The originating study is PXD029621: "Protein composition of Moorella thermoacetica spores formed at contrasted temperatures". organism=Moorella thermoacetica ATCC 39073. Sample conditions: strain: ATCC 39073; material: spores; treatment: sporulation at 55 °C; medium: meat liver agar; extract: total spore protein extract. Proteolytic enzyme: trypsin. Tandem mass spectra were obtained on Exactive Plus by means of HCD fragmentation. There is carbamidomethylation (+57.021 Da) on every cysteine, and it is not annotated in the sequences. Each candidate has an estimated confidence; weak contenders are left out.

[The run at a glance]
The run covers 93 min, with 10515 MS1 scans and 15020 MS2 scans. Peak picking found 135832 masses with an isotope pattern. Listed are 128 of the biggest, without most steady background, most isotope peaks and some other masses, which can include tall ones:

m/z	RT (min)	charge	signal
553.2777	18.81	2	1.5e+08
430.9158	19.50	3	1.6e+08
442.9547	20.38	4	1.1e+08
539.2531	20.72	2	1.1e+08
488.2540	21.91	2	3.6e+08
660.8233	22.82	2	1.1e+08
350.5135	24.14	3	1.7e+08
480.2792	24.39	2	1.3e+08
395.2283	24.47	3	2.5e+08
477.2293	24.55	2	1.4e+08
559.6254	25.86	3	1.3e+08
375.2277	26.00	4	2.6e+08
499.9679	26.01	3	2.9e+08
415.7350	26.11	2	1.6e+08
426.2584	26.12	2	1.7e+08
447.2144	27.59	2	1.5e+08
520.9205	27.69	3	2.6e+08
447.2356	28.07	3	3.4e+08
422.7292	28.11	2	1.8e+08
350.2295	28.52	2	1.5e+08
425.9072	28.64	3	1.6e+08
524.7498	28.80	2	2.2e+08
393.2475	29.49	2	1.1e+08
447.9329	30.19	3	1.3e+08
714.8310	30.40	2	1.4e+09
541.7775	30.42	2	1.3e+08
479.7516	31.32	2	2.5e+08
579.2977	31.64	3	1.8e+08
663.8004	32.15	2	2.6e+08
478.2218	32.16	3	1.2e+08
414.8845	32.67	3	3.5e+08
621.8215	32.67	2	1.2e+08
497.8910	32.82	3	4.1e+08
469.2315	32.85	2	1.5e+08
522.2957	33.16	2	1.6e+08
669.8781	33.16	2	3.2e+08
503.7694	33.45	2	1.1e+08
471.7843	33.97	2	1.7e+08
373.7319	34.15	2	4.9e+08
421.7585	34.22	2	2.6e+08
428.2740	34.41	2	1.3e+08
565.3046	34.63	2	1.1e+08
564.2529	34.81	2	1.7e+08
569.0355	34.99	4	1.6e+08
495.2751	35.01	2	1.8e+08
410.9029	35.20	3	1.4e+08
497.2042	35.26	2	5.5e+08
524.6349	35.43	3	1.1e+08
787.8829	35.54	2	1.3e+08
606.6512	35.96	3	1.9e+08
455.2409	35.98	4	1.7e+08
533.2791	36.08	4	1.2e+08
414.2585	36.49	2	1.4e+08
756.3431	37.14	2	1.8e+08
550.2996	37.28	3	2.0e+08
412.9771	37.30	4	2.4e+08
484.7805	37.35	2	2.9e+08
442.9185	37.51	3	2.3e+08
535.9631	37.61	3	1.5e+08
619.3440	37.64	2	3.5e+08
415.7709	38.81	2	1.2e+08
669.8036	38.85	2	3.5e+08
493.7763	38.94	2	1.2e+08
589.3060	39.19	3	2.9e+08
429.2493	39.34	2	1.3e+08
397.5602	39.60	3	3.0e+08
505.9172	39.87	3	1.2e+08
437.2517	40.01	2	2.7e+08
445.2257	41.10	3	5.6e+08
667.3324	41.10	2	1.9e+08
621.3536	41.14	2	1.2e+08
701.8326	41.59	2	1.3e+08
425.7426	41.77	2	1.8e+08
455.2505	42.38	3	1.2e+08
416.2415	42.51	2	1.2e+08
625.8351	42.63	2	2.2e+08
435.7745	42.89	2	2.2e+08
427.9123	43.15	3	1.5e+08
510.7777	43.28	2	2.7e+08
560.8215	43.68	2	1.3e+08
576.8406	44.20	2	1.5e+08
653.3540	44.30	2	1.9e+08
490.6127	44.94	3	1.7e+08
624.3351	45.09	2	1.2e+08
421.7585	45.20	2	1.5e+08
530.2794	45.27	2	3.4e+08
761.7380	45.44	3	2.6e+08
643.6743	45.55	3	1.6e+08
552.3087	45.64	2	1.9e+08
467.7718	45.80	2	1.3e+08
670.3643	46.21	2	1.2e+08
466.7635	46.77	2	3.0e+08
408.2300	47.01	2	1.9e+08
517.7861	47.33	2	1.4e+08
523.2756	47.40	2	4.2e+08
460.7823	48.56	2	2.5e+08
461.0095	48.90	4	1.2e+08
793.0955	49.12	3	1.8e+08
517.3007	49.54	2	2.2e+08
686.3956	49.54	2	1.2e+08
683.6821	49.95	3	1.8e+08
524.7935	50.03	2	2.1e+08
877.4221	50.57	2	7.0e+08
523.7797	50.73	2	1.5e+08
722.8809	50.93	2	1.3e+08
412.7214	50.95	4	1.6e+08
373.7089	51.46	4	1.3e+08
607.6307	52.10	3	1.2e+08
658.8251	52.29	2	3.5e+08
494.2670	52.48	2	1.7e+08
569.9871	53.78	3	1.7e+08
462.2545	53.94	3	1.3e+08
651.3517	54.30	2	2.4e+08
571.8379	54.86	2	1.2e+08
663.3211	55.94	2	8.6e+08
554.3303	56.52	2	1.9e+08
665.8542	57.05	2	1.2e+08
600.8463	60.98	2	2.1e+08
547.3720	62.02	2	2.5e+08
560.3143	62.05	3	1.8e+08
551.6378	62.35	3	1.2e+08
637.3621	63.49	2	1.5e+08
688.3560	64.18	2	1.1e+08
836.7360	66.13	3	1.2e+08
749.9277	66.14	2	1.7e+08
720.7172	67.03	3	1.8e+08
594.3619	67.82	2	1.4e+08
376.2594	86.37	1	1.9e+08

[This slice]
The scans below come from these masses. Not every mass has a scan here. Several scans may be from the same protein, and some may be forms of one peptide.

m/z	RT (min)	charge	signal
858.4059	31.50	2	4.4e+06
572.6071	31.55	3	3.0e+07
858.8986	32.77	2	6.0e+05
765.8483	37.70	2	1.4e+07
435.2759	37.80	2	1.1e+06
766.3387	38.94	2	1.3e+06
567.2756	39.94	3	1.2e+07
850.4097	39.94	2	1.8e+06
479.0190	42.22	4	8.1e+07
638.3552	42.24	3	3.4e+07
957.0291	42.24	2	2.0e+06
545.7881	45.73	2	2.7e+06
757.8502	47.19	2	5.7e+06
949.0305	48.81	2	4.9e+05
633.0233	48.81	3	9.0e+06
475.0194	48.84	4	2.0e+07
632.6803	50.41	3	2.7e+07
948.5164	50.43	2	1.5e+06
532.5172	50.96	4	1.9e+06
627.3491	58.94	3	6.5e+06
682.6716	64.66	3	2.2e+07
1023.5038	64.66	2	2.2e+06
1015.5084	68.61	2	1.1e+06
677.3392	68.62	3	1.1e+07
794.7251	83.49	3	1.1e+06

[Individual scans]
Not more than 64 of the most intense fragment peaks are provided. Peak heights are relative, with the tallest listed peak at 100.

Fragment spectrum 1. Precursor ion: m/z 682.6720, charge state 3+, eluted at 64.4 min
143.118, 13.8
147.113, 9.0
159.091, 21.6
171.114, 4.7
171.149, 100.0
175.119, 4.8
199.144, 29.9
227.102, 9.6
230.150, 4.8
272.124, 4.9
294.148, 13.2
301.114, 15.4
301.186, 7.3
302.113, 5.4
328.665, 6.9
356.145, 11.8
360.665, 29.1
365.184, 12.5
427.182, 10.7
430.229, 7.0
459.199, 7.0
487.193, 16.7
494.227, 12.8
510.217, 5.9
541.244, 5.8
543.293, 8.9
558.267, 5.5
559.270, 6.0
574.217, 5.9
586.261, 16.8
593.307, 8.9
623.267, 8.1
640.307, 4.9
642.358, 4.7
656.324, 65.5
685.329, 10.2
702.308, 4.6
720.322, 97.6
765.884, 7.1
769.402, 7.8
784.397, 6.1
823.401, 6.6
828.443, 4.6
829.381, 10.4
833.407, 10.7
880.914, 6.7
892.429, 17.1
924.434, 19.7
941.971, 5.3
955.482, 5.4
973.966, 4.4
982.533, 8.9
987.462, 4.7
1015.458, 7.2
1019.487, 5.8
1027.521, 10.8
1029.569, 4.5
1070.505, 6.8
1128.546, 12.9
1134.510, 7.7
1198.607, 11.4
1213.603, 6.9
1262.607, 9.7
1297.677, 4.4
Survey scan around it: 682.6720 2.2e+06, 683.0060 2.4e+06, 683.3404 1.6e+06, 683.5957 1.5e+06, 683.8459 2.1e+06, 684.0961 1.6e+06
Shortlist:
1. VVGDQWVKDWLPEEAM(+15.99)K, 99%
Protein: D-xylose-binding periplasmic protein (Moth_2022, Q2RGX1)
Ions assigned: 147.113 y1, 159.091 immonium W, 171.149 a2, 199.144 b2, 227.102 internal-PE, 230.150 y2-CH4SO, 272.124 internal-VGD, 294.148 y2, 301.114 internal-GDQ, 301.186 y3-CH4SO, 302.113 internal-DW, 328.665 y6-CH4SO^2, 356.145 internal-PEE, 360.665 y6^2, 365.184 y3, 427.182 internal-PEEA, 430.229 y4-CH4SO, 487.193 internal-GDQW, 494.227 y4, 543.293 internal-KDWL, 559.270 y5-CH4SO, 574.217 internal-PEEAM(+15.99), 623.267 y5, 656.324 y6-CH4SO, 685.329 b6, 702.308 y6-H2O, 720.322 y6, 784.397 b7, 833.407 y7, 892.429 y15-CH4SO^2, 924.434 y15^2, 941.971 y16-CH4SO^2, 955.482 y8-CH4SO, 973.966 y16^2, 1019.487 y8, 1027.521 b9, 1134.510 y9, 1198.607 y10-CH4SO, 1213.603 b10, 1262.607 y10, 1297.677 y11-CH4SO

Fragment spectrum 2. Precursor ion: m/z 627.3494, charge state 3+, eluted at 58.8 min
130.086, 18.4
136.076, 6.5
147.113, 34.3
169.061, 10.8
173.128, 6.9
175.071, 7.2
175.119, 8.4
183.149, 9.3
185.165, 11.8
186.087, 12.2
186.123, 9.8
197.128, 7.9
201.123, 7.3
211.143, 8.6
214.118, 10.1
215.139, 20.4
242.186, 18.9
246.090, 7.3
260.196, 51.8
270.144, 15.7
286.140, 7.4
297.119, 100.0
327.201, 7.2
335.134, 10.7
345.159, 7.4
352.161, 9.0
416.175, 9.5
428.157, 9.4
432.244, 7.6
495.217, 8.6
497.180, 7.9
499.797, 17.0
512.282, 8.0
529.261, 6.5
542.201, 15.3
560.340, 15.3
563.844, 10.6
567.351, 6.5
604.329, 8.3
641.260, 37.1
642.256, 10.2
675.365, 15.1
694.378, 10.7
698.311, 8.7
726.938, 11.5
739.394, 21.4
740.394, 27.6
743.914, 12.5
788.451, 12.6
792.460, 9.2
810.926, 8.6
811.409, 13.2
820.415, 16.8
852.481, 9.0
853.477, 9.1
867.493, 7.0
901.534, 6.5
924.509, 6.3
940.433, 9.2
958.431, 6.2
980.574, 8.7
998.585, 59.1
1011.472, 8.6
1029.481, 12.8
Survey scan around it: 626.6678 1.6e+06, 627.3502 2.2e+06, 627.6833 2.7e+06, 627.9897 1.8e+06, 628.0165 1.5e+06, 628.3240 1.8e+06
Shortlist:
1. (-17.03)-QGQMNVLKPLIDKGDIK, 99%
Protein: D-xylose-binding periplasmic protein (Moth_2022, Q2RGX1)
Ions assigned: 130.086 y1-NH3, 147.113 y1, 169.061 b2, 183.149 internal-PL-CO, 186.087 internal-GQ, 186.123 internal-KG, 211.143 internal-PL, 214.118 internal-NV, 242.186 y2-H2O, 246.090 internal-MN, 260.196 y2, 286.140 internal-GDI, 297.119 b3, 327.201 internal-NVL, 345.159 internal-MNV, 416.175 internal-DKGD, 428.157 b4, 432.244 y4, 499.797 y9^2, 542.201 b5, 560.340 y5, 563.844 y10^2, 567.351 internal-PLIDK, 675.365 y6, 726.938 y13^2, 788.451 y7, 792.460 y14^2, 810.926 b15^2, 901.534 y8, 980.574 y9-H2O, 998.585 y9
Further peaks fit a co-eluting peptide: EISDRDLEAIVEHEVK (3+, m/z 627.99): 512.282 y4, 740.394 y6, 853.477 y7, 924.509 y8, 1029.481 b9

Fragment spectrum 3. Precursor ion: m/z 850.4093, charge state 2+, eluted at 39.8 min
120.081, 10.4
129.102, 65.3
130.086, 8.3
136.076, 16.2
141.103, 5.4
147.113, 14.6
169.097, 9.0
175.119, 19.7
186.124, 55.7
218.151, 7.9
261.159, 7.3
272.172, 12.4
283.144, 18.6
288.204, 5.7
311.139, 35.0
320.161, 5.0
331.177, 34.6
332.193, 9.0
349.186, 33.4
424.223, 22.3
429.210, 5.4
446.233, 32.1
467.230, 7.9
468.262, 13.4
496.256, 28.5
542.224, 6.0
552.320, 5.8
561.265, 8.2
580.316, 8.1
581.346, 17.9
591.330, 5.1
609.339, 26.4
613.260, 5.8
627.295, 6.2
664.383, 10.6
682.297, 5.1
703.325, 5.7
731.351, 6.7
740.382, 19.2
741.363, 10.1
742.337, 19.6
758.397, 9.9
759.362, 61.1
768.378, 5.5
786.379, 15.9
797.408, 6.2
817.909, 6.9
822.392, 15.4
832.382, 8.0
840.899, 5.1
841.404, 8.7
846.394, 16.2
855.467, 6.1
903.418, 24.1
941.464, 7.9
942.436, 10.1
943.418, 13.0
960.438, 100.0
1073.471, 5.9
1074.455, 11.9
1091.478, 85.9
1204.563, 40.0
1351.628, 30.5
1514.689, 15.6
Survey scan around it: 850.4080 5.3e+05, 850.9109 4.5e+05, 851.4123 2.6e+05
Shortlist:
1. GKYFLMGGSPTDNNAK, 99%
Protein: D-xylose-binding periplasmic protein (Moth_2022, Q2RGX1)
Ions assigned: 120.081 immonium F, 129.102 y1-H2O, 130.086 y1-NH3, 136.076 immonium Y, 147.113 y1, 169.097 b2-NH3, 186.124 b2, 218.151 y2, 261.159 internal-FL, 283.144 internal-YF-CO, 311.139 internal-YF, 331.177 b3-H2O, 332.193 y3, 349.186 b3, 424.223 internal-YFL, 429.210 y4-NH3, 446.233 y4, 468.262 a4, 496.256 b4, 542.224 internal-PTDNN, 552.320 internal-KYFL, 561.265 y5, 581.346 a5, 591.330 b5-H2O, 609.339 b5, 613.260 internal-PTDNNA, 740.382 b6, 742.337 y7-NH3, 759.362 y7, 797.408 b7, 841.404 prec-H2O^2, 846.394 y8, 903.418 y9, 941.464 b9, 942.436 y10-H2O, 943.418 y10-NH3, 960.438 y10, 1073.471 y11-H2O, 1074.455 y11-NH3, 1091.478 y11, 1204.563 y12, 1351.628 y13, 1514.689 y14

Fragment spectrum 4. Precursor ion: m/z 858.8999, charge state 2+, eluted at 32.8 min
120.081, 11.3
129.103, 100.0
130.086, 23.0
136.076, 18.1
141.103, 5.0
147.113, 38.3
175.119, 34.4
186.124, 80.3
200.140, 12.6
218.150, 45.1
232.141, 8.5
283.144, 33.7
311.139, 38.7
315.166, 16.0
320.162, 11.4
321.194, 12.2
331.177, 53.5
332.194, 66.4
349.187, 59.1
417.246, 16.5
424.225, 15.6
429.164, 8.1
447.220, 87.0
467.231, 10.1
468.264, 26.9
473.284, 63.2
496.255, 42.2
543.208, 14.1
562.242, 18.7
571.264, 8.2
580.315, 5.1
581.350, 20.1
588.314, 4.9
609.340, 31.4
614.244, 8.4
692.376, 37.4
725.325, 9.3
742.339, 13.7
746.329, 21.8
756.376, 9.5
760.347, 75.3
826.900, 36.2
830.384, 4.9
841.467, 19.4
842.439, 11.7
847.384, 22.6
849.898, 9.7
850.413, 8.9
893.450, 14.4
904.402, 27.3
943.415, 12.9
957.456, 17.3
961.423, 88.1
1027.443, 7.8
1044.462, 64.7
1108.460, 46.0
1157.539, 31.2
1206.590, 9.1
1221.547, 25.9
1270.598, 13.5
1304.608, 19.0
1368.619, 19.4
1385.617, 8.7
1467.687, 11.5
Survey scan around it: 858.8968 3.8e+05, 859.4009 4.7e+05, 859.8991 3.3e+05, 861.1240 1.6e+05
Compared with scan 3, the neutral mass is about 16.98 Da heavier. Recurring here: scan 3's b2, b3, b4, b5, y1, y2 and y3. Moved by the same mass: that scan's y11 to 1108.460, y12 to 1221.547, y13 to 1368.619.
Shortlist:
1. GKYFLM(+15.99)GGSPTDN(+0.98)NAK, 95%
Protein: D-xylose-binding periplasmic protein (Moth_2022, Q2RGX1)
Ions assigned: 120.081 immonium F, 129.103 y1-H2O, 130.086 y1-NH3, 136.076 immonium Y, 147.113 y1, 186.124 b2, 200.140 y2-H2O, 218.150 y2, 283.144 internal-YF-CO, 311.139 internal-YF, 315.166 y3-NH3, 321.194 a3, 331.177 b3-H2O, 332.194 y3, 349.187 b3, 424.225 internal-YFL, 429.164 internal-PTDN(+0.98), 447.220 y4, 468.264 a4, 496.255 b4, 543.208 internal-PTDN(+0.98)N, 562.242 y5, 581.350 a5, 609.340 b5, 614.244 internal-PTDN(+0.98)NA, 692.376 b6-CH4SO, 742.339 y7-H2O, 756.376 b6, 760.347 y7, 826.900 prec-CH4SO^2, 830.384 y15^2, 847.384 y8, 849.898 prec-H2O^2, 893.450 b9-CH4SO, 904.402 y9, 943.415 y10-H2O, 957.456 b9, 961.423 y10, 1044.462 y11-CH4SO, 1108.460 y11, 1157.539 y12-CH4SO, 1221.547 y12, 1304.608 y13-CH4SO, 1368.619 y13, 1385.617 b13, 1467.687 y14-CH4SO

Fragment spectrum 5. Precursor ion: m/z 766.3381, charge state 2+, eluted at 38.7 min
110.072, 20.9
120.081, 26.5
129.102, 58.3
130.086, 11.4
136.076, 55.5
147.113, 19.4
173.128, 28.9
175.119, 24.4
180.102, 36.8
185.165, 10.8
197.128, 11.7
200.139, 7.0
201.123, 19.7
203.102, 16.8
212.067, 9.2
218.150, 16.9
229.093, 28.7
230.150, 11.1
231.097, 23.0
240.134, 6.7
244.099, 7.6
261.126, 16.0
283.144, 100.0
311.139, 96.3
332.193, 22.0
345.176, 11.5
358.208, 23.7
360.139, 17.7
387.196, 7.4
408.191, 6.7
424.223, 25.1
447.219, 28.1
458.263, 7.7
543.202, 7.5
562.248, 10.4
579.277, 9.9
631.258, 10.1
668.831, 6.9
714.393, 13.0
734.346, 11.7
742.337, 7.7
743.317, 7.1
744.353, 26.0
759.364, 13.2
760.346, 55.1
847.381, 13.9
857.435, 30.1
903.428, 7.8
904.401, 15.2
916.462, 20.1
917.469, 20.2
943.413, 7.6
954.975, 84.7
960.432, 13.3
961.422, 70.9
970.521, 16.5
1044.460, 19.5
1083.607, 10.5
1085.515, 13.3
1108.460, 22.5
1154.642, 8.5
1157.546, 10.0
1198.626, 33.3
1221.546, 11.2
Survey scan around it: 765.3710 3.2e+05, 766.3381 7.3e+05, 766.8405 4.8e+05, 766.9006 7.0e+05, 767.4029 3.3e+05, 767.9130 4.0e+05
Compared with scan 4, the neutral mass is about 185.12 Da lighter. Recurring here: that scan's y4, y5, y7, y8, y9, y10, y11 and y12. Shifted by that mass: scan 4's b4 to 311.139 (b2 here), b5 to 424.223 (b3 here).
Shortlist:
1. YFLM(+15.99)GGSPTDN(+0.98)NAK, 85%
2. YFLM(+15.99)GGSPTDNN(+0.98)AK, 15%
Protein: D-xylose-binding periplasmic protein (Moth_2022, Q2RGX1)
Ions assigned (best match): 120.081 immonium F, 129.102 y1-H2O, 130.086 y1-NH3, 136.076 immonium Y, 147.113 y1, 200.139 y2-H2O, 201.123 y2-NH3, 218.150 y2, 261.126 internal-LM(+15.99), 283.144 a2, 311.139 b2, 332.193 y3, 424.223 b3, 447.219 y4, 543.202 internal-PTDN(+0.98)N, 562.248 y5, 734.346 prec-CH4SO^2, 742.337 y7-H2O, 743.317 y7-NH3, 760.346 y7, 847.381 y8, 904.401 y9, 943.413 y10-H2O, 961.422 y10, 1044.460 y11-CH4SO, 1108.460 y11, 1157.546 y12-CH4SO, 1221.546 y12

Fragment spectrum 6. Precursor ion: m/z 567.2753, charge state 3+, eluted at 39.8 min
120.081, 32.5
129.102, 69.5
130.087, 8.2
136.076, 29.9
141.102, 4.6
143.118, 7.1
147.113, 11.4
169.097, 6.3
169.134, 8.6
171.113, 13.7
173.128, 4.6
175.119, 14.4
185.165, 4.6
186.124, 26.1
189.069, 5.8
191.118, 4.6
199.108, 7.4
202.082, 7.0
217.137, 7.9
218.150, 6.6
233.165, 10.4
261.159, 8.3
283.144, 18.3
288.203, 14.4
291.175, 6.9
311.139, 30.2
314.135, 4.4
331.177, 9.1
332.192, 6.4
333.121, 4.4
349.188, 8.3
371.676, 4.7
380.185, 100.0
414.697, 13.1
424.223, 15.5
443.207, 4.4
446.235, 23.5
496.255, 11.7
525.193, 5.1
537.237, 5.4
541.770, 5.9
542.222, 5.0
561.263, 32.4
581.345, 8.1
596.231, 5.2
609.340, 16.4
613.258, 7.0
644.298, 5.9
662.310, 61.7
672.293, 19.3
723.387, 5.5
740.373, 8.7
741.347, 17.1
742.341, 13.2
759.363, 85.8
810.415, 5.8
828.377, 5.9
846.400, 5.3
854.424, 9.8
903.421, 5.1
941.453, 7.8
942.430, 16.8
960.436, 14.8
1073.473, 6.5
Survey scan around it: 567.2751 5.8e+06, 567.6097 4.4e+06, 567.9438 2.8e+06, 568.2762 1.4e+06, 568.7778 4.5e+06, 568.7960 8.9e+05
Same neutral mass as scan 3, at another charge and at about the same time. Shared peaks include scan 3's y2, y3, y4, y5, y7, y8, y9 and y10.
Shortlist:
1. GKYFLMGGSPTDNNAK, 99%
Protein: D-xylose-binding periplasmic protein (Moth_2022, Q2RGX1)
Ions assigned: 120.081 immonium F, 129.102 y1-H2O, 130.087 y1-NH3, 136.076 immonium Y, 147.113 y1, 169.097 b2-NH3, 171.113 internal-PT-CO, 186.124 b2, 189.069 internal-MG, 199.108 internal-PT, 202.082 internal-GGS, 218.150 y2, 233.165 internal-FL-CO, 261.159 internal-FL, 283.144 internal-YF-CO, 311.139 internal-YF, 314.135 internal-PTD, 331.177 b3-H2O, 332.192 y3, 333.121 internal-MGGS, 349.188 b3, 371.676 y7-NH3^2, 380.185 y7^2, 414.697 y8-H2O^2, 424.223 internal-YFL, 443.207 y9-H2O^2, 446.235 y4, 496.255 b4, 537.237 y11-H2O^2, 542.222 internal-PTDNN, 561.263 y5, 581.345 a5, 609.340 b5, 613.258 internal-PTDNNA, 644.298 y6-H2O, 662.310 y6, 740.373 b6, 741.347 y7-H2O, 742.341 y7-NH3, 759.363 y7, 828.377 y8-H2O, 846.400 y8, 854.424 b8, 903.421 y9, 941.453 b9, 942.430 y10-H2O, 960.436 y10, 1073.473 y11-H2O

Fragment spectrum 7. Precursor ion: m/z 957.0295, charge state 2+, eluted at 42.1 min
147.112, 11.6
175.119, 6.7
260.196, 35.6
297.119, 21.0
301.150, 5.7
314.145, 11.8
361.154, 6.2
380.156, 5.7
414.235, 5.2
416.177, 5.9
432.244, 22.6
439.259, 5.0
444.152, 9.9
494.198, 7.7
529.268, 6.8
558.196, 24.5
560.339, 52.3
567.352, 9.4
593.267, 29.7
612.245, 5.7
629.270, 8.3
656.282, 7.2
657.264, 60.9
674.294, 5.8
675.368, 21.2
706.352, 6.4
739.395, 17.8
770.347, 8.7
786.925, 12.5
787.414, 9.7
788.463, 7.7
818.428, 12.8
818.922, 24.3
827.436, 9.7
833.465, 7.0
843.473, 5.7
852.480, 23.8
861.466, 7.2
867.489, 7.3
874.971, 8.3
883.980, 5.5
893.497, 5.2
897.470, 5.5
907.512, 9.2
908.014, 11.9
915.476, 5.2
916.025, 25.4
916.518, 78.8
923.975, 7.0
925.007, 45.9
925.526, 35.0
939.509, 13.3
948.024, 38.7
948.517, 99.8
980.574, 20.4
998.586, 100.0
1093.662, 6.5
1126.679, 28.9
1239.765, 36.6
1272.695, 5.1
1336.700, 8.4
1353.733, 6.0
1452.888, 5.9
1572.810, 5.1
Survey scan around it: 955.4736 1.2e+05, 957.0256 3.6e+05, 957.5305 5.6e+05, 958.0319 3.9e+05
Compared with scan 2, this peptide measures about 33.02 Da heavier. Recurring here: scan 2's y1, y2, y4, y5, y6, y7 and y9. Shifted by that mass, divided by the ion's charge: that scan's b15^2 to 827.436.
Shortlist:
1. QGQM(+15.99)NVLKPLIDKGDIK, 99%
Protein: D-xylose-binding periplasmic protein (Moth_2022, Q2RGX1)
Ions assigned: 147.112 y1, 260.196 y2, 297.119 b3-NH3, 301.150 internal-DKG, 314.145 b3, 361.154 internal-M(+15.99)NV, 414.235 y4-H2O, 416.177 internal-DKGD, 432.244 y4, 444.152 b4-NH3, 558.196 b5-NH3, 560.339 y5, 567.352 internal-PLIDK, 656.282 b6-H2O, 657.264 b6-NH3, 674.294 b6, 675.368 y6, 770.347 b7-NH3, 788.463 y7, 818.428 b15-H2O^2, 818.922 b15-NH3^2, 827.436 b15^2, 874.971 b16-H2O^2, 883.980 b16^2, 897.470 b8-H2O, 915.476 b8, 948.024 prec-H2O^2, 948.517 prec-NH3^2, 980.574 y9-H2O, 998.586 y9, 1126.679 y10, 1239.765 y11, 1336.700 b12-NH3, 1353.733 b12, 1452.888 y13

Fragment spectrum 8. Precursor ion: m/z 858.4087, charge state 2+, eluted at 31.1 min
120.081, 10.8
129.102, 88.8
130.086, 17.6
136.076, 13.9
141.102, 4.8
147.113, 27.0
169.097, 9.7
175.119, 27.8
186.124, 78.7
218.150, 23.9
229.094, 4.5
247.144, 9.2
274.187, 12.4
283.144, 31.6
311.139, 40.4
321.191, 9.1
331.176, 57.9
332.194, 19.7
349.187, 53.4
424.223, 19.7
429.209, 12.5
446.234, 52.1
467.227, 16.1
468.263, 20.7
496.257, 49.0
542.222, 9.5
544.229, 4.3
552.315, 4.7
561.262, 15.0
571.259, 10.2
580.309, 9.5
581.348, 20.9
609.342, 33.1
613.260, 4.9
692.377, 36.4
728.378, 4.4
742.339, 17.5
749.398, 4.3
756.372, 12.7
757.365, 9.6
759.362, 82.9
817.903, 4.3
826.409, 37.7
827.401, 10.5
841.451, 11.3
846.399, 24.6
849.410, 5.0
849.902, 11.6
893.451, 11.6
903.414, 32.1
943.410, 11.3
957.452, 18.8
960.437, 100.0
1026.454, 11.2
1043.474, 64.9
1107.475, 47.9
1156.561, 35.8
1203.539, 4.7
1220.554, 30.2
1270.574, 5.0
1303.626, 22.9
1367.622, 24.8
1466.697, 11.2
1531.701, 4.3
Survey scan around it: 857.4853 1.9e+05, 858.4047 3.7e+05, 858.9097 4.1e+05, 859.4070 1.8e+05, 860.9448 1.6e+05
Against scan 4, the neutral mass is about 0.98 Da lighter. The peaks in common include scan 4's b3, b4, b5, b6, b9, y1, y2 and y3. Moved by the same mass: that scan's y4 to 446.234, y5 to 561.262, y7 to 759.362, y8 to 846.399, y9 to 903.414.
Shortlist:
1. GKYFLM(+15.99)GGSPTDNNAK, 99%
Protein: D-xylose-binding periplasmic protein (Moth_2022, Q2RGX1)
Ions assigned: 120.081 immonium F, 129.102 y1-H2O, 130.086 y1-NH3, 136.076 immonium Y, 147.113 y1, 169.097 b2-NH3, 186.124 b2, 218.150 y2, 229.094 internal-NN, 283.144 internal-YF-CO, 311.139 internal-YF, 321.191 a3, 331.176 b3-H2O, 332.194 y3, 349.187 b3, 424.223 internal-YFL, 429.209 y4-NH3, 446.234 y4, 468.263 a4, 496.257 b4, 542.222 internal-PTDNN, 544.229 y5-NH3, 552.315 internal-KYFL, 561.262 y5, 571.259 internal-YFLM(+15.99), 581.348 a5, 609.342 b5, 613.260 internal-PTDNNA, 692.377 b6-CH4SO, 728.378 a6, 742.339 y7-NH3, 749.398 b7-CH4SO, 756.372 b6, 759.362 y7, 826.409 prec-CH4SO^2, 846.399 y8, 849.410 prec-H2O^2, 849.902 prec-NH3^2, 893.451 b9-CH4SO, 903.414 y9, 943.410 y10-NH3, 957.452 b9, 960.437 y10, 1043.474 y11-CH4SO, 1107.475 y11, 1156.561 y12-CH4SO, 1203.539 y12-NH3, 1220.554 y12, 1270.574 b12, 1303.626 y13-CH4SO, 1367.622 y13, 1466.697 y14-CH4SO

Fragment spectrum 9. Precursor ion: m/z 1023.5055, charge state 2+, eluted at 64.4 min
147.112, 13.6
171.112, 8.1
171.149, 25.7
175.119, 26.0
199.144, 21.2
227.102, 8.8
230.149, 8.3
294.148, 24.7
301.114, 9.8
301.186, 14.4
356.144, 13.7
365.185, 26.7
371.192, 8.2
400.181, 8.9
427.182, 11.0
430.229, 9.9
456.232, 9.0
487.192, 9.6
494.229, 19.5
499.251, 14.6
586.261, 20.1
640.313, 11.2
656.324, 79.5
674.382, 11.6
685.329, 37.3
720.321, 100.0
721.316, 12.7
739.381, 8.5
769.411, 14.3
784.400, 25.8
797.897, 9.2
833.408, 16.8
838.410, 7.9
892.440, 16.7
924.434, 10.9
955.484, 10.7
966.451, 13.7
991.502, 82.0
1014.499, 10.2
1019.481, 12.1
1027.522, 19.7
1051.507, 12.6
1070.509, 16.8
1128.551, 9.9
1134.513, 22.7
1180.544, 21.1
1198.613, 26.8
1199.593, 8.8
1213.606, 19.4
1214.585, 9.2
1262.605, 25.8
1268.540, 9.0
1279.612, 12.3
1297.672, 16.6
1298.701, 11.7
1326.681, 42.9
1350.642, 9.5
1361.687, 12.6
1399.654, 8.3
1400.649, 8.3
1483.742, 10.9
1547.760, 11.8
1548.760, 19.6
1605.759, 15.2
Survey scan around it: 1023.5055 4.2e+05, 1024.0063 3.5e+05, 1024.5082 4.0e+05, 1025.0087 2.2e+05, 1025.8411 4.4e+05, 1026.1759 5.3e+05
The same neutral mass as scan 1, in a different charge state and at about the same time. Recurring here: scan 1's y3, y4, y6, y7, y8, y9, y10 and y15^2.
Shortlist:
1. VVGDQWVKDWLPEEAM(+15.99)K, 99%
Protein: D-xylose-binding periplasmic protein (Moth_2022, Q2RGX1)
Ions assigned: 147.112 y1, 171.149 a2, 199.144 b2, 227.102 internal-PE, 230.149 y2-CH4SO, 294.148 y2, 301.114 internal-GDQ, 301.186 y3-CH4SO, 356.144 internal-PEE, 365.185 y3, 371.192 b4, 400.181 internal-VGDQ, 427.182 internal-PEEA, 430.229 y4-CH4SO, 487.192 internal-GDQW, 494.229 y4, 499.251 b5, 656.324 y6-CH4SO, 685.329 b6, 720.321 y6, 769.411 y7-CH4SO, 784.400 b7, 833.408 y7, 838.410 y13^2, 892.440 y15-CH4SO^2, 924.434 y15^2, 955.484 y8-CH4SO, 991.502 prec-CH4SO^2, 1014.499 prec-H2O^2, 1019.481 y8, 1027.522 b9, 1070.509 y9-CH4SO, 1134.513 y9, 1198.613 y10-CH4SO, 1213.606 b10, 1262.605 y10, 1297.672 y11-CH4SO, 1326.681 b11, 1361.687 y11, 1547.760 y12, 1548.760 y12+i

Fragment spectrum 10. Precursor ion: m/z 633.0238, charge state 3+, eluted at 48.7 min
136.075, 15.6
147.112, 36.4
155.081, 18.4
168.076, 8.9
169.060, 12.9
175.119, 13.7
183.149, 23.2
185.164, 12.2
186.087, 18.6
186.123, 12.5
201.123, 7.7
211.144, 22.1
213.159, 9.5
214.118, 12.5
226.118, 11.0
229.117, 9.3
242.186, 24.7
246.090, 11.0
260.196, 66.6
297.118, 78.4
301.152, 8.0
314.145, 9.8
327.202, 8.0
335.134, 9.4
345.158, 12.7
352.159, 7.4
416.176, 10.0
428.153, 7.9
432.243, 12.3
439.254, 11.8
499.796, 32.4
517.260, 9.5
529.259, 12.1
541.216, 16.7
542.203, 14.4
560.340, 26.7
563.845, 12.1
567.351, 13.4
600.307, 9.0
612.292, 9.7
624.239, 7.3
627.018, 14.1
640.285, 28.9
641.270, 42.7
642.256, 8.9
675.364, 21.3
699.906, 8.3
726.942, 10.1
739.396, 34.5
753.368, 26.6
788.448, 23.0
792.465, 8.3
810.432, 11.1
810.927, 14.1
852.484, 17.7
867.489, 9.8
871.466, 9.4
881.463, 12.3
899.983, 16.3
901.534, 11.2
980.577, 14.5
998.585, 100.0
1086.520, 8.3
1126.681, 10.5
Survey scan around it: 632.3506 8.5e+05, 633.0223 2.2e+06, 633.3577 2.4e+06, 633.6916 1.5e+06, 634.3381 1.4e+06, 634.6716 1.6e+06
Relative to scan 7, this peptide measures about 15.99 Da lighter. The peaks in common include that scan's y1, y2, y4, y5, y6, y7, y9 and y10.
Shortlist:
1. QGQMNVLKPLIDKGDIK, 99%
Protein: D-xylose-binding periplasmic protein (Moth_2022, Q2RGX1)
Ions assigned: 147.112 y1, 168.076 b2-H2O, 169.060 b2-NH3, 183.149 internal-PL-CO, 185.164 internal-VL-CO, 186.087 b2, 186.123 internal-KG, 201.123 internal-ID-CO, 211.144 internal-PL, 213.159 internal-VL, 214.118 internal-NV, 229.117 internal-ID, 242.186 y2-H2O, 246.090 internal-MN, 260.196 y2, 297.118 b3-NH3, 301.152 internal-DKG, 314.145 b3, 327.202 internal-NVL, 345.158 internal-MNV, 416.176 internal-DKGD, 432.243 y4, 439.254 internal-PLID, 499.796 y9^2, 541.216 b5-H2O, 542.203 b5-NH3, 560.340 y5, 563.845 y10^2, 567.351 internal-PLIDK, 627.018 prec-H2O^3, 640.285 b6-H2O, 641.270 b6-NH3, 675.364 y6, 726.942 y13^2, 753.368 b7-H2O, 788.448 y7, 792.465 y14^2, 810.432 b15-H2O^2, 810.927 b15-NH3^2, 881.463 b8-H2O, 901.534 y8, 980.577 y9-H2O, 998.585 y9, 1126.681 y10

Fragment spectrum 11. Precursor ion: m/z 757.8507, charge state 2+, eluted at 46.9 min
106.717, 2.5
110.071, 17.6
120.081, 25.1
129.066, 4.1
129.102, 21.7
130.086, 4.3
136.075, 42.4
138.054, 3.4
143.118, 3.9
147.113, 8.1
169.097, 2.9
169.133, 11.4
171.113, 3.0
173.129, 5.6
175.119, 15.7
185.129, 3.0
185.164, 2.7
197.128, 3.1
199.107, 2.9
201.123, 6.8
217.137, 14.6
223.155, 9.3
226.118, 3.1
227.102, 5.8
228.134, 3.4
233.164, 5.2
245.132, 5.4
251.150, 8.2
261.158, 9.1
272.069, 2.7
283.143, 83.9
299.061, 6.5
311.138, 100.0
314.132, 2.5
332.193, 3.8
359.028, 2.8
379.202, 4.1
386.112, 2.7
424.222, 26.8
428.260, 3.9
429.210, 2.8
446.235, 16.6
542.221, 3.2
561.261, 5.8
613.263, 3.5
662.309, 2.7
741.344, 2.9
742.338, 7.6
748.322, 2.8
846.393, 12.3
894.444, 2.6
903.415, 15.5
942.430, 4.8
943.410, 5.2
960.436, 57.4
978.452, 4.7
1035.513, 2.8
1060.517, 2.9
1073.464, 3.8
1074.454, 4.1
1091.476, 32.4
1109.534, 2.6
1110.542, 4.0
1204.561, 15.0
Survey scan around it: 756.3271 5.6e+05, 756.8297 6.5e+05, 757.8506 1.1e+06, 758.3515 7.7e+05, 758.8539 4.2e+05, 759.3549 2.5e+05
Relative to scan 3, the neutral mass is about 185.12 Da lighter. Recurring here: scan 3's y3, y4, y5, y8, y9, y10, y11 and y12. Moved by the same mass: scan 3's b4 to 311.138 (b2 here), b5 to 424.222 (b3 here).
Shortlist:
1. YFLMGGSPTDNNAK, 99%
Protein: D-xylose-binding periplasmic protein (Moth_2022, Q2RGX1)
Ions assigned: 120.081 immonium F, 129.102 y1-H2O, 130.086 y1-NH3, 136.075 immonium Y, 147.113 y1, 171.113 internal-PT-CO, 199.107 internal-PT, 201.123 y2-NH3, 217.137 internal-LM-CO, 233.164 internal-FL-CO, 245.132 internal-LM, 261.158 internal-FL, 283.143 a2, 311.138 b2, 314.132 internal-PTD, 332.193 y3, 424.222 b3, 429.210 y4-NH3, 446.235 y4, 542.221 internal-PTDNN, 561.261 y5, 662.309 y6, 741.344 y7-H2O, 742.338 y7-NH3, 846.393 y8, 903.415 y9, 942.430 y10-H2O, 943.410 y10-NH3, 960.436 y10, 1073.464 y11-H2O, 1074.454 y11-NH3, 1091.476 y11, 1204.561 y12

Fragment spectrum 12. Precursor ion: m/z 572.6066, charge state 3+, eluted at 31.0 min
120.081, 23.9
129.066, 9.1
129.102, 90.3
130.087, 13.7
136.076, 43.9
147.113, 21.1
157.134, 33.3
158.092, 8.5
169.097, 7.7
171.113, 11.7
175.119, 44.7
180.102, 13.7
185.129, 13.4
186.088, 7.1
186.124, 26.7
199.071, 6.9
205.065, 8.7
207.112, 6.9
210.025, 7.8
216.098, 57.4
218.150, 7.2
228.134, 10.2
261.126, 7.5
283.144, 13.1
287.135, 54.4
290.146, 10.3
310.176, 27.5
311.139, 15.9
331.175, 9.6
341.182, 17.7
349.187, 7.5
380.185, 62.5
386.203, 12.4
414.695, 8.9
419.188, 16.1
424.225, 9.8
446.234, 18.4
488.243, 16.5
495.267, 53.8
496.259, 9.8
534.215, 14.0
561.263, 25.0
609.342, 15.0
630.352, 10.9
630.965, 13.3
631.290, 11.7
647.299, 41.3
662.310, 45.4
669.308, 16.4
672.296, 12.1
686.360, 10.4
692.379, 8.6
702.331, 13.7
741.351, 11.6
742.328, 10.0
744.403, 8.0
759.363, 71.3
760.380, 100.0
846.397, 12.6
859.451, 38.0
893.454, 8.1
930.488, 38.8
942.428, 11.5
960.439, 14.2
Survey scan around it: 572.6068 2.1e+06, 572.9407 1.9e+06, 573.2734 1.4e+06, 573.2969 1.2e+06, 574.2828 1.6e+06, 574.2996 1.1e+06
The same neutral mass as scan 8, in a different charge state and at about the same time. Recurring here: that scan's b5, y1, y2, y4, y5, y7, y8 and y10.
Shortlist:
1. GKYFLM(+15.99)GGSPTDNNAK, 99%
Protein: D-xylose-binding periplasmic protein (Moth_2022, Q2RGX1)
Ions assigned: 120.081 immonium F, 129.102 y1-H2O, 130.087 y1-NH3, 136.076 immonium Y, 147.113 y1, 169.097 b2-NH3, 186.124 b2, 218.150 y2, 331.175 b3-H2O, 349.187 b3, 380.185 y7^2, 414.695 y8-H2O^2, 424.225 internal-YFL, 446.234 y4, 496.259 b4, 561.263 y5, 609.342 b5, 662.310 y6, 692.379 b6-CH4SO, 741.351 y7-H2O, 759.363 y7, 846.397 y8, 893.454 b9-CH4SO, 942.428 y10-H2O, 960.439 y10

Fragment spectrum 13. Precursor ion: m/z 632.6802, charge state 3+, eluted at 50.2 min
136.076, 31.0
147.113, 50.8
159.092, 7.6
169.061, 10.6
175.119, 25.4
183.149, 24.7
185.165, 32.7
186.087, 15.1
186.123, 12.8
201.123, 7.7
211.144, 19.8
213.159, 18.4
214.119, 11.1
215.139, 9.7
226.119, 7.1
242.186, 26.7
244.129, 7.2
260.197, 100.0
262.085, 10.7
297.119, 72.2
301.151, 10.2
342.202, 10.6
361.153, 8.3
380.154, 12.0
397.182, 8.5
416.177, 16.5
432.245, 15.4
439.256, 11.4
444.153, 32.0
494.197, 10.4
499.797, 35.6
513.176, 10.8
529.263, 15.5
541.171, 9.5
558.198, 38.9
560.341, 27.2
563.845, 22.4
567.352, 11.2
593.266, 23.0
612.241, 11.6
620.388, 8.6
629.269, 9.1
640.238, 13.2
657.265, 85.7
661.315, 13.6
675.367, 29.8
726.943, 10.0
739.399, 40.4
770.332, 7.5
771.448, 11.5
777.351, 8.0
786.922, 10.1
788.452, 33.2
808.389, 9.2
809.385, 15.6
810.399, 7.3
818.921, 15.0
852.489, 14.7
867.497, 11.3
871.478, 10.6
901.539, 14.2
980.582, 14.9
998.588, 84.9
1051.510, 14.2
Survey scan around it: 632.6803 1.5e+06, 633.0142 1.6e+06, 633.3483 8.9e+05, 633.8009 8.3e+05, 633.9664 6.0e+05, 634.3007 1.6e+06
Compared with scan 2, the neutral mass is about 15.99 Da heavier. Shared peaks include that scan's y5, y6, y7, y8, y9, y9^2, y10^2 and y13^2. Shifted by that mass, divided by the ion's charge: scan 2's b4 to 444.153, b5 to 558.198, b15^2 to 818.921.
Shortlist:
1. (-17.03)-QGQM(+15.99)NVLKPLIDKGDIK, 99%
Protein: D-xylose-binding periplasmic protein (Moth_2022, Q2RGX1)
Ions assigned: 147.113 y1, 169.061 b2, 183.149 internal-PL-CO, 185.165 internal-VL-CO, 186.087 internal-GQ, 186.123 internal-KG, 211.144 internal-PL, 213.159 internal-VL, 214.119 internal-NV, 242.186 y2-H2O, 244.129 internal-DK, 260.197 y2, 262.085 internal-M(+15.99)N, 297.119 b3, 301.151 internal-DKG, 342.202 internal-LID, 361.153 internal-M(+15.99)NV, 380.154 b4-CH4SO, 416.177 internal-DKGD, 432.245 y4, 439.256 internal-PLID, 444.153 b4, 494.197 b5-CH4SO, 499.797 y9^2, 541.171 b5-NH3, 558.198 b5, 560.341 y5, 563.845 y10^2, 567.352 internal-PLIDK, 593.266 b6-CH4SO, 620.388 y11^2, 629.269 a6, 640.238 b6-NH3, 657.265 b6, 675.367 y6, 726.943 y13^2, 788.452 y7, 818.921 b15^2, 901.539 y8, 980.582 y9-H2O, 998.588 y9

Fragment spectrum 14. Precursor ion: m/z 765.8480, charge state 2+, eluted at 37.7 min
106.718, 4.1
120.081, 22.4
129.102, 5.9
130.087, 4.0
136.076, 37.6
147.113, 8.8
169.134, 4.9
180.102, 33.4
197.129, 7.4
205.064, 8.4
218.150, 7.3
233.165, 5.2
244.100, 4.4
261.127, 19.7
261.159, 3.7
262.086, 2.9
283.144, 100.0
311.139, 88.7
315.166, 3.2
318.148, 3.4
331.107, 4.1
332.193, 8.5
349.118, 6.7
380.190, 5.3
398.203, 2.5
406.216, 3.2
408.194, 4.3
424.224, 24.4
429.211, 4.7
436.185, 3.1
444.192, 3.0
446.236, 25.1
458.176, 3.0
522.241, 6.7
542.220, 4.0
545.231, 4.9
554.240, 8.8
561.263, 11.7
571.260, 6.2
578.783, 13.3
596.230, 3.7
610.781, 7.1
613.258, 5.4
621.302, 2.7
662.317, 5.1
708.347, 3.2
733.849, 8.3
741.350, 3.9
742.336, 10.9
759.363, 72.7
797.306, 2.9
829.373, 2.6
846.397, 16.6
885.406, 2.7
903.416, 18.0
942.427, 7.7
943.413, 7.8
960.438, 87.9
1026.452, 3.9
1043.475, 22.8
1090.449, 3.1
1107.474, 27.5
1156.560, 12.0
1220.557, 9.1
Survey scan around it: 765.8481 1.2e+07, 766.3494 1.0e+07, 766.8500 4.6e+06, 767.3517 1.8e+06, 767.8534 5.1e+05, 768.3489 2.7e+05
Against scan 5, the neutral mass is about 0.98 Da lighter. Shared peaks include scan 5's b2, b3, y1, y2 and y3. Moved by the same mass: that scan's y4 to 446.236, y5 to 561.263, y7 to 759.363, y8 to 846.397, y9 to 903.416.
Shortlist:
1. YFLM(+15.99)GGSPTDNNAK, 99%
Protein: D-xylose-binding periplasmic protein (Moth_2022, Q2RGX1)
Ions assigned: 120.081 immonium F, 129.102 y1-H2O, 130.087 y1-NH3, 136.076 immonium Y, 147.113 y1, 205.064 internal-M(+15.99)G, 218.150 y2, 233.165 internal-FL-CO, 261.127 internal-LM(+15.99), 261.159 internal-FL, 262.086 internal-M(+15.99)GG, 283.144 a2, 311.139 b2, 315.166 y3-NH3, 318.148 internal-LM(+15.99)G, 332.193 y3, 349.118 internal-M(+15.99)GGS, 380.190 y7^2, 406.216 b3-H2O, 408.194 internal-FLM(+15.99), 424.224 b3, 429.211 y4-NH3, 446.236 y4, 522.241 y11-CH4SO^2, 542.220 internal-PTDNN, 545.231 y11-H2O^2, 554.240 y11^2, 561.263 y5, 571.260 b4, 578.783 y12-CH4SO^2, 610.781 y12^2, 613.258 internal-PTDNNA, 621.302 b6-CH4SO, 662.317 y6, 733.849 prec-CH4SO^2, 741.350 y7-H2O, 742.336 y7-NH3, 759.363 y7, 829.373 y8-NH3, 846.397 y8, 885.406 y9-H2O, 903.416 y9, 942.427 y10-H2O, 943.413 y10-NH3, 960.438 y10, 1043.475 y11-CH4SO, 1090.449 y11-NH3, 1107.474 y11, 1156.560 y12-CH4SO, 1220.557 y12

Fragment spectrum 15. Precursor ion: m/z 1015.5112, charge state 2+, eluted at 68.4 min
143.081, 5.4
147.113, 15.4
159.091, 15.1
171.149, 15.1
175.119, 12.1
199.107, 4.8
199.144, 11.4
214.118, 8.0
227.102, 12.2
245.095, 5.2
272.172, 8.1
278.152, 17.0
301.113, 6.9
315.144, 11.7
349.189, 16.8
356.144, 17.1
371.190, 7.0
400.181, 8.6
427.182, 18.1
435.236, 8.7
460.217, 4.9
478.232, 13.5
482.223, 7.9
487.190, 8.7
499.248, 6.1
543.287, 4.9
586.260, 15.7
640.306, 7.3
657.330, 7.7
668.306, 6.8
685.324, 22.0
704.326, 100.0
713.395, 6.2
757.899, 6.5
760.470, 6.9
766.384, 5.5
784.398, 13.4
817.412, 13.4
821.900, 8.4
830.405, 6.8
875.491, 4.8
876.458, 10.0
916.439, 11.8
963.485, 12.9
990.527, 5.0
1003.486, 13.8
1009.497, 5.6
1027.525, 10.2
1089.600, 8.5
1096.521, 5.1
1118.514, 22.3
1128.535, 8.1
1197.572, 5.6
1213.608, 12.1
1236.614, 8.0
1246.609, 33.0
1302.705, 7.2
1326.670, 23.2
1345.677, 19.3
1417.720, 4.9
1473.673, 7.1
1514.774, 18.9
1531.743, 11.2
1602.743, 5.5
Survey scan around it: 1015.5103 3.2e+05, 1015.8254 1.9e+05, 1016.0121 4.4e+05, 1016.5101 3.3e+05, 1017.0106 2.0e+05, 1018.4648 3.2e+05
Relative to scan 1, the neutral mass is about 15.99 Da lighter. Recurring here: that scan's b2, b6, b7, b9, b10 and y1. Moved by the same mass: that scan's y3 to 349.189, y4 to 478.232, y6 to 704.326, y7 to 817.412, y8 to 1003.486.
Shortlist:
1. VVGDQWVKDWLPEEAMK, 99%
Protein: D-xylose-binding periplasmic protein (Moth_2022, Q2RGX1)
Ions assigned: 147.113 y1, 159.091 immonium W, 171.149 a2, 199.107 internal-PE-CO, 199.144 b2, 227.102 internal-PE, 278.152 y2, 301.113 internal-GDQ, 315.144 internal-QW, 349.189 y3, 356.144 internal-PEE, 371.190 b4, 400.181 internal-VGDQ, 427.182 internal-PEEA, 460.217 y4-H2O, 478.232 y4, 482.223 b5-NH3, 487.190 internal-GDQW, 499.248 b5, 543.287 internal-KDWL, 657.330 a6, 668.306 b6-NH3, 685.324 b6, 704.326 y6, 766.384 y12^2, 784.398 b7, 817.412 y7, 821.900 y13-NH3^2, 830.405 y13^2, 916.439 y15^2, 1003.486 y8, 1009.497 b9-H2O, 1027.525 b9, 1118.514 y9, 1213.608 b10, 1246.609 y10, 1326.670 b11, 1345.677 y11, 1531.743 y12

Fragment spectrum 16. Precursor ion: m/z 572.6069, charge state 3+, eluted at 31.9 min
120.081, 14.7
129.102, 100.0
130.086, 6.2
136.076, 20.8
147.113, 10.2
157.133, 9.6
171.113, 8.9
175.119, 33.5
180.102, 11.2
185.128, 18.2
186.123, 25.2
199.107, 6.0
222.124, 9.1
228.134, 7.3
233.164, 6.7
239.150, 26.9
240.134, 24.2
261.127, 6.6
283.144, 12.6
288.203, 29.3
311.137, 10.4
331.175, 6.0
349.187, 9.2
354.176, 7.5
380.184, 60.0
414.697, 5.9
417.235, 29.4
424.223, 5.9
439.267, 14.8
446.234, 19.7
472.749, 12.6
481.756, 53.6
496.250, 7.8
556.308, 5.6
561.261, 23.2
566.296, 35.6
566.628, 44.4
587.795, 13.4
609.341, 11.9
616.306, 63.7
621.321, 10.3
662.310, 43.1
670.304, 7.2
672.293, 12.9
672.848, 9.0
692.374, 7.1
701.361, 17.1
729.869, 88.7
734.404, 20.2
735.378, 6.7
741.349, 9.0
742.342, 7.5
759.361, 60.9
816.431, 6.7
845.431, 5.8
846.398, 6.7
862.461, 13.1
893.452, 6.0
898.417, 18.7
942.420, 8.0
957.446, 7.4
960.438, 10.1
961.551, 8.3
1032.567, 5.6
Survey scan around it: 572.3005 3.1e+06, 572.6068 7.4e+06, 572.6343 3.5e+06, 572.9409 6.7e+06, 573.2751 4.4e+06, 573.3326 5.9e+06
Same precursor as scan 12. The peaks in common include scan 12's y1, y4, y5, y6, y7, y7^2, y8 and y10.
Shortlist:
1. GKYFLM(+15.99)GGSPTDNNAK, 99%
Protein: D-xylose-binding periplasmic protein (Moth_2022, Q2RGX1)
Ions assigned: 120.081 immonium F, 129.102 y1-H2O, 130.086 y1-NH3, 136.076 immonium Y, 147.113 y1, 186.123 b2, 331.175 b3-H2O, 349.187 b3, 380.184 y7^2, 414.697 y8-H2O^2, 424.223 internal-YFL, 446.234 y4, 496.250 b4, 561.261 y5, 609.341 b5, 662.310 y6, 692.374 b6-CH4SO, 741.349 y7-H2O, 742.342 y7-NH3, 759.361 y7, 846.398 y8, 893.452 b9-CH4SO, 942.420 y10-H2O, 957.446 b9, 960.438 y10

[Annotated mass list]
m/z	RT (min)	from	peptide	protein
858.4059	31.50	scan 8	GKYFLM(+15.99)GGSPTDNNAK	D-xylose-binding periplasmic protein (Q2RGX1)
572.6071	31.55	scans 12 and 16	GKYFLM(+15.99)GGSPTDNNAK	D-xylose-binding periplasmic protein (Q2RGX1)
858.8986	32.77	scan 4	GKYFLM(+15.99)GGSPTDN(+0.98)NAK	D-xylose-binding periplasmic protein (Q2RGX1)
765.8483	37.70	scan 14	YFLM(+15.99)GGSPTDNNAK	D-xylose-binding periplasmic protein (Q2RGX1)
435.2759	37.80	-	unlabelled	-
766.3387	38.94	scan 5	YFLM(+15.99)GGSPTDN(+0.98)NAK (site uncertain)	D-xylose-binding periplasmic protein (Q2RGX1)
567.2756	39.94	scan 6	GKYFLMGGSPTDNNAK	D-xylose-binding periplasmic protein (Q2RGX1)
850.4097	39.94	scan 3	GKYFLMGGSPTDNNAK	D-xylose-binding periplasmic protein (Q2RGX1)
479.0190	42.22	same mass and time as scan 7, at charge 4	QGQM(+15.99)NVLKPLIDKGDIK	D-xylose-binding periplasmic protein (Q2RGX1)
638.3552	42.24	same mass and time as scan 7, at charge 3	QGQM(+15.99)NVLKPLIDKGDIK	D-xylose-binding periplasmic protein (Q2RGX1)
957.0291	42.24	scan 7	QGQM(+15.99)NVLKPLIDKGDIK	D-xylose-binding periplasmic protein (Q2RGX1)
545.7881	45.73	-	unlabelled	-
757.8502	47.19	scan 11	YFLMGGSPTDNNAK	D-xylose-binding periplasmic protein (Q2RGX1)
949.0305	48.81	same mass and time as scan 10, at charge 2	QGQMNVLKPLIDKGDIK	D-xylose-binding periplasmic protein (Q2RGX1)
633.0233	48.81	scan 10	QGQMNVLKPLIDKGDIK	D-xylose-binding periplasmic protein (Q2RGX1)
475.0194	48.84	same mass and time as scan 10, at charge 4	QGQMNVLKPLIDKGDIK	D-xylose-binding periplasmic protein (Q2RGX1)
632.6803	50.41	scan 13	(-17.03)-QGQM(+15.99)NVLKPLIDKGDIK	D-xylose-binding periplasmic protein (Q2RGX1)
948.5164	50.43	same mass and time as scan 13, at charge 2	(-17.03)-QGQM(+15.99)NVLKPLIDKGDIK	D-xylose-binding periplasmic protein (Q2RGX1)
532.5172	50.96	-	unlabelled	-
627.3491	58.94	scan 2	(-17.03)-QGQMNVLKPLIDKGDIK	D-xylose-binding periplasmic protein (Q2RGX1)
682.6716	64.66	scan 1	VVGDQWVKDWLPEEAM(+15.99)K	D-xylose-binding periplasmic protein (Q2RGX1)
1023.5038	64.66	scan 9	VVGDQWVKDWLPEEAM(+15.99)K	D-xylose-binding periplasmic protein (Q2RGX1)
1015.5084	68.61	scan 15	VVGDQWVKDWLPEEAMK	D-xylose-binding periplasmic protein (Q2RGX1)
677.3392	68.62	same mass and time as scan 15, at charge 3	VVGDQWVKDWLPEEAMK	D-xylose-binding periplasmic protein (Q2RGX1)
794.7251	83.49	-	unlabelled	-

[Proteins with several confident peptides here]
- Scans 1, 2, 3, 4, 5, 6, 7, 8, 9, 10, 11, 12, 13, 14, 15 and 16: 4 peptides of D-xylose-binding periplasmic protein (Moth_2022, Q2RGX1). These scans cover residues 170-185 and 189-222 of its 381 residues.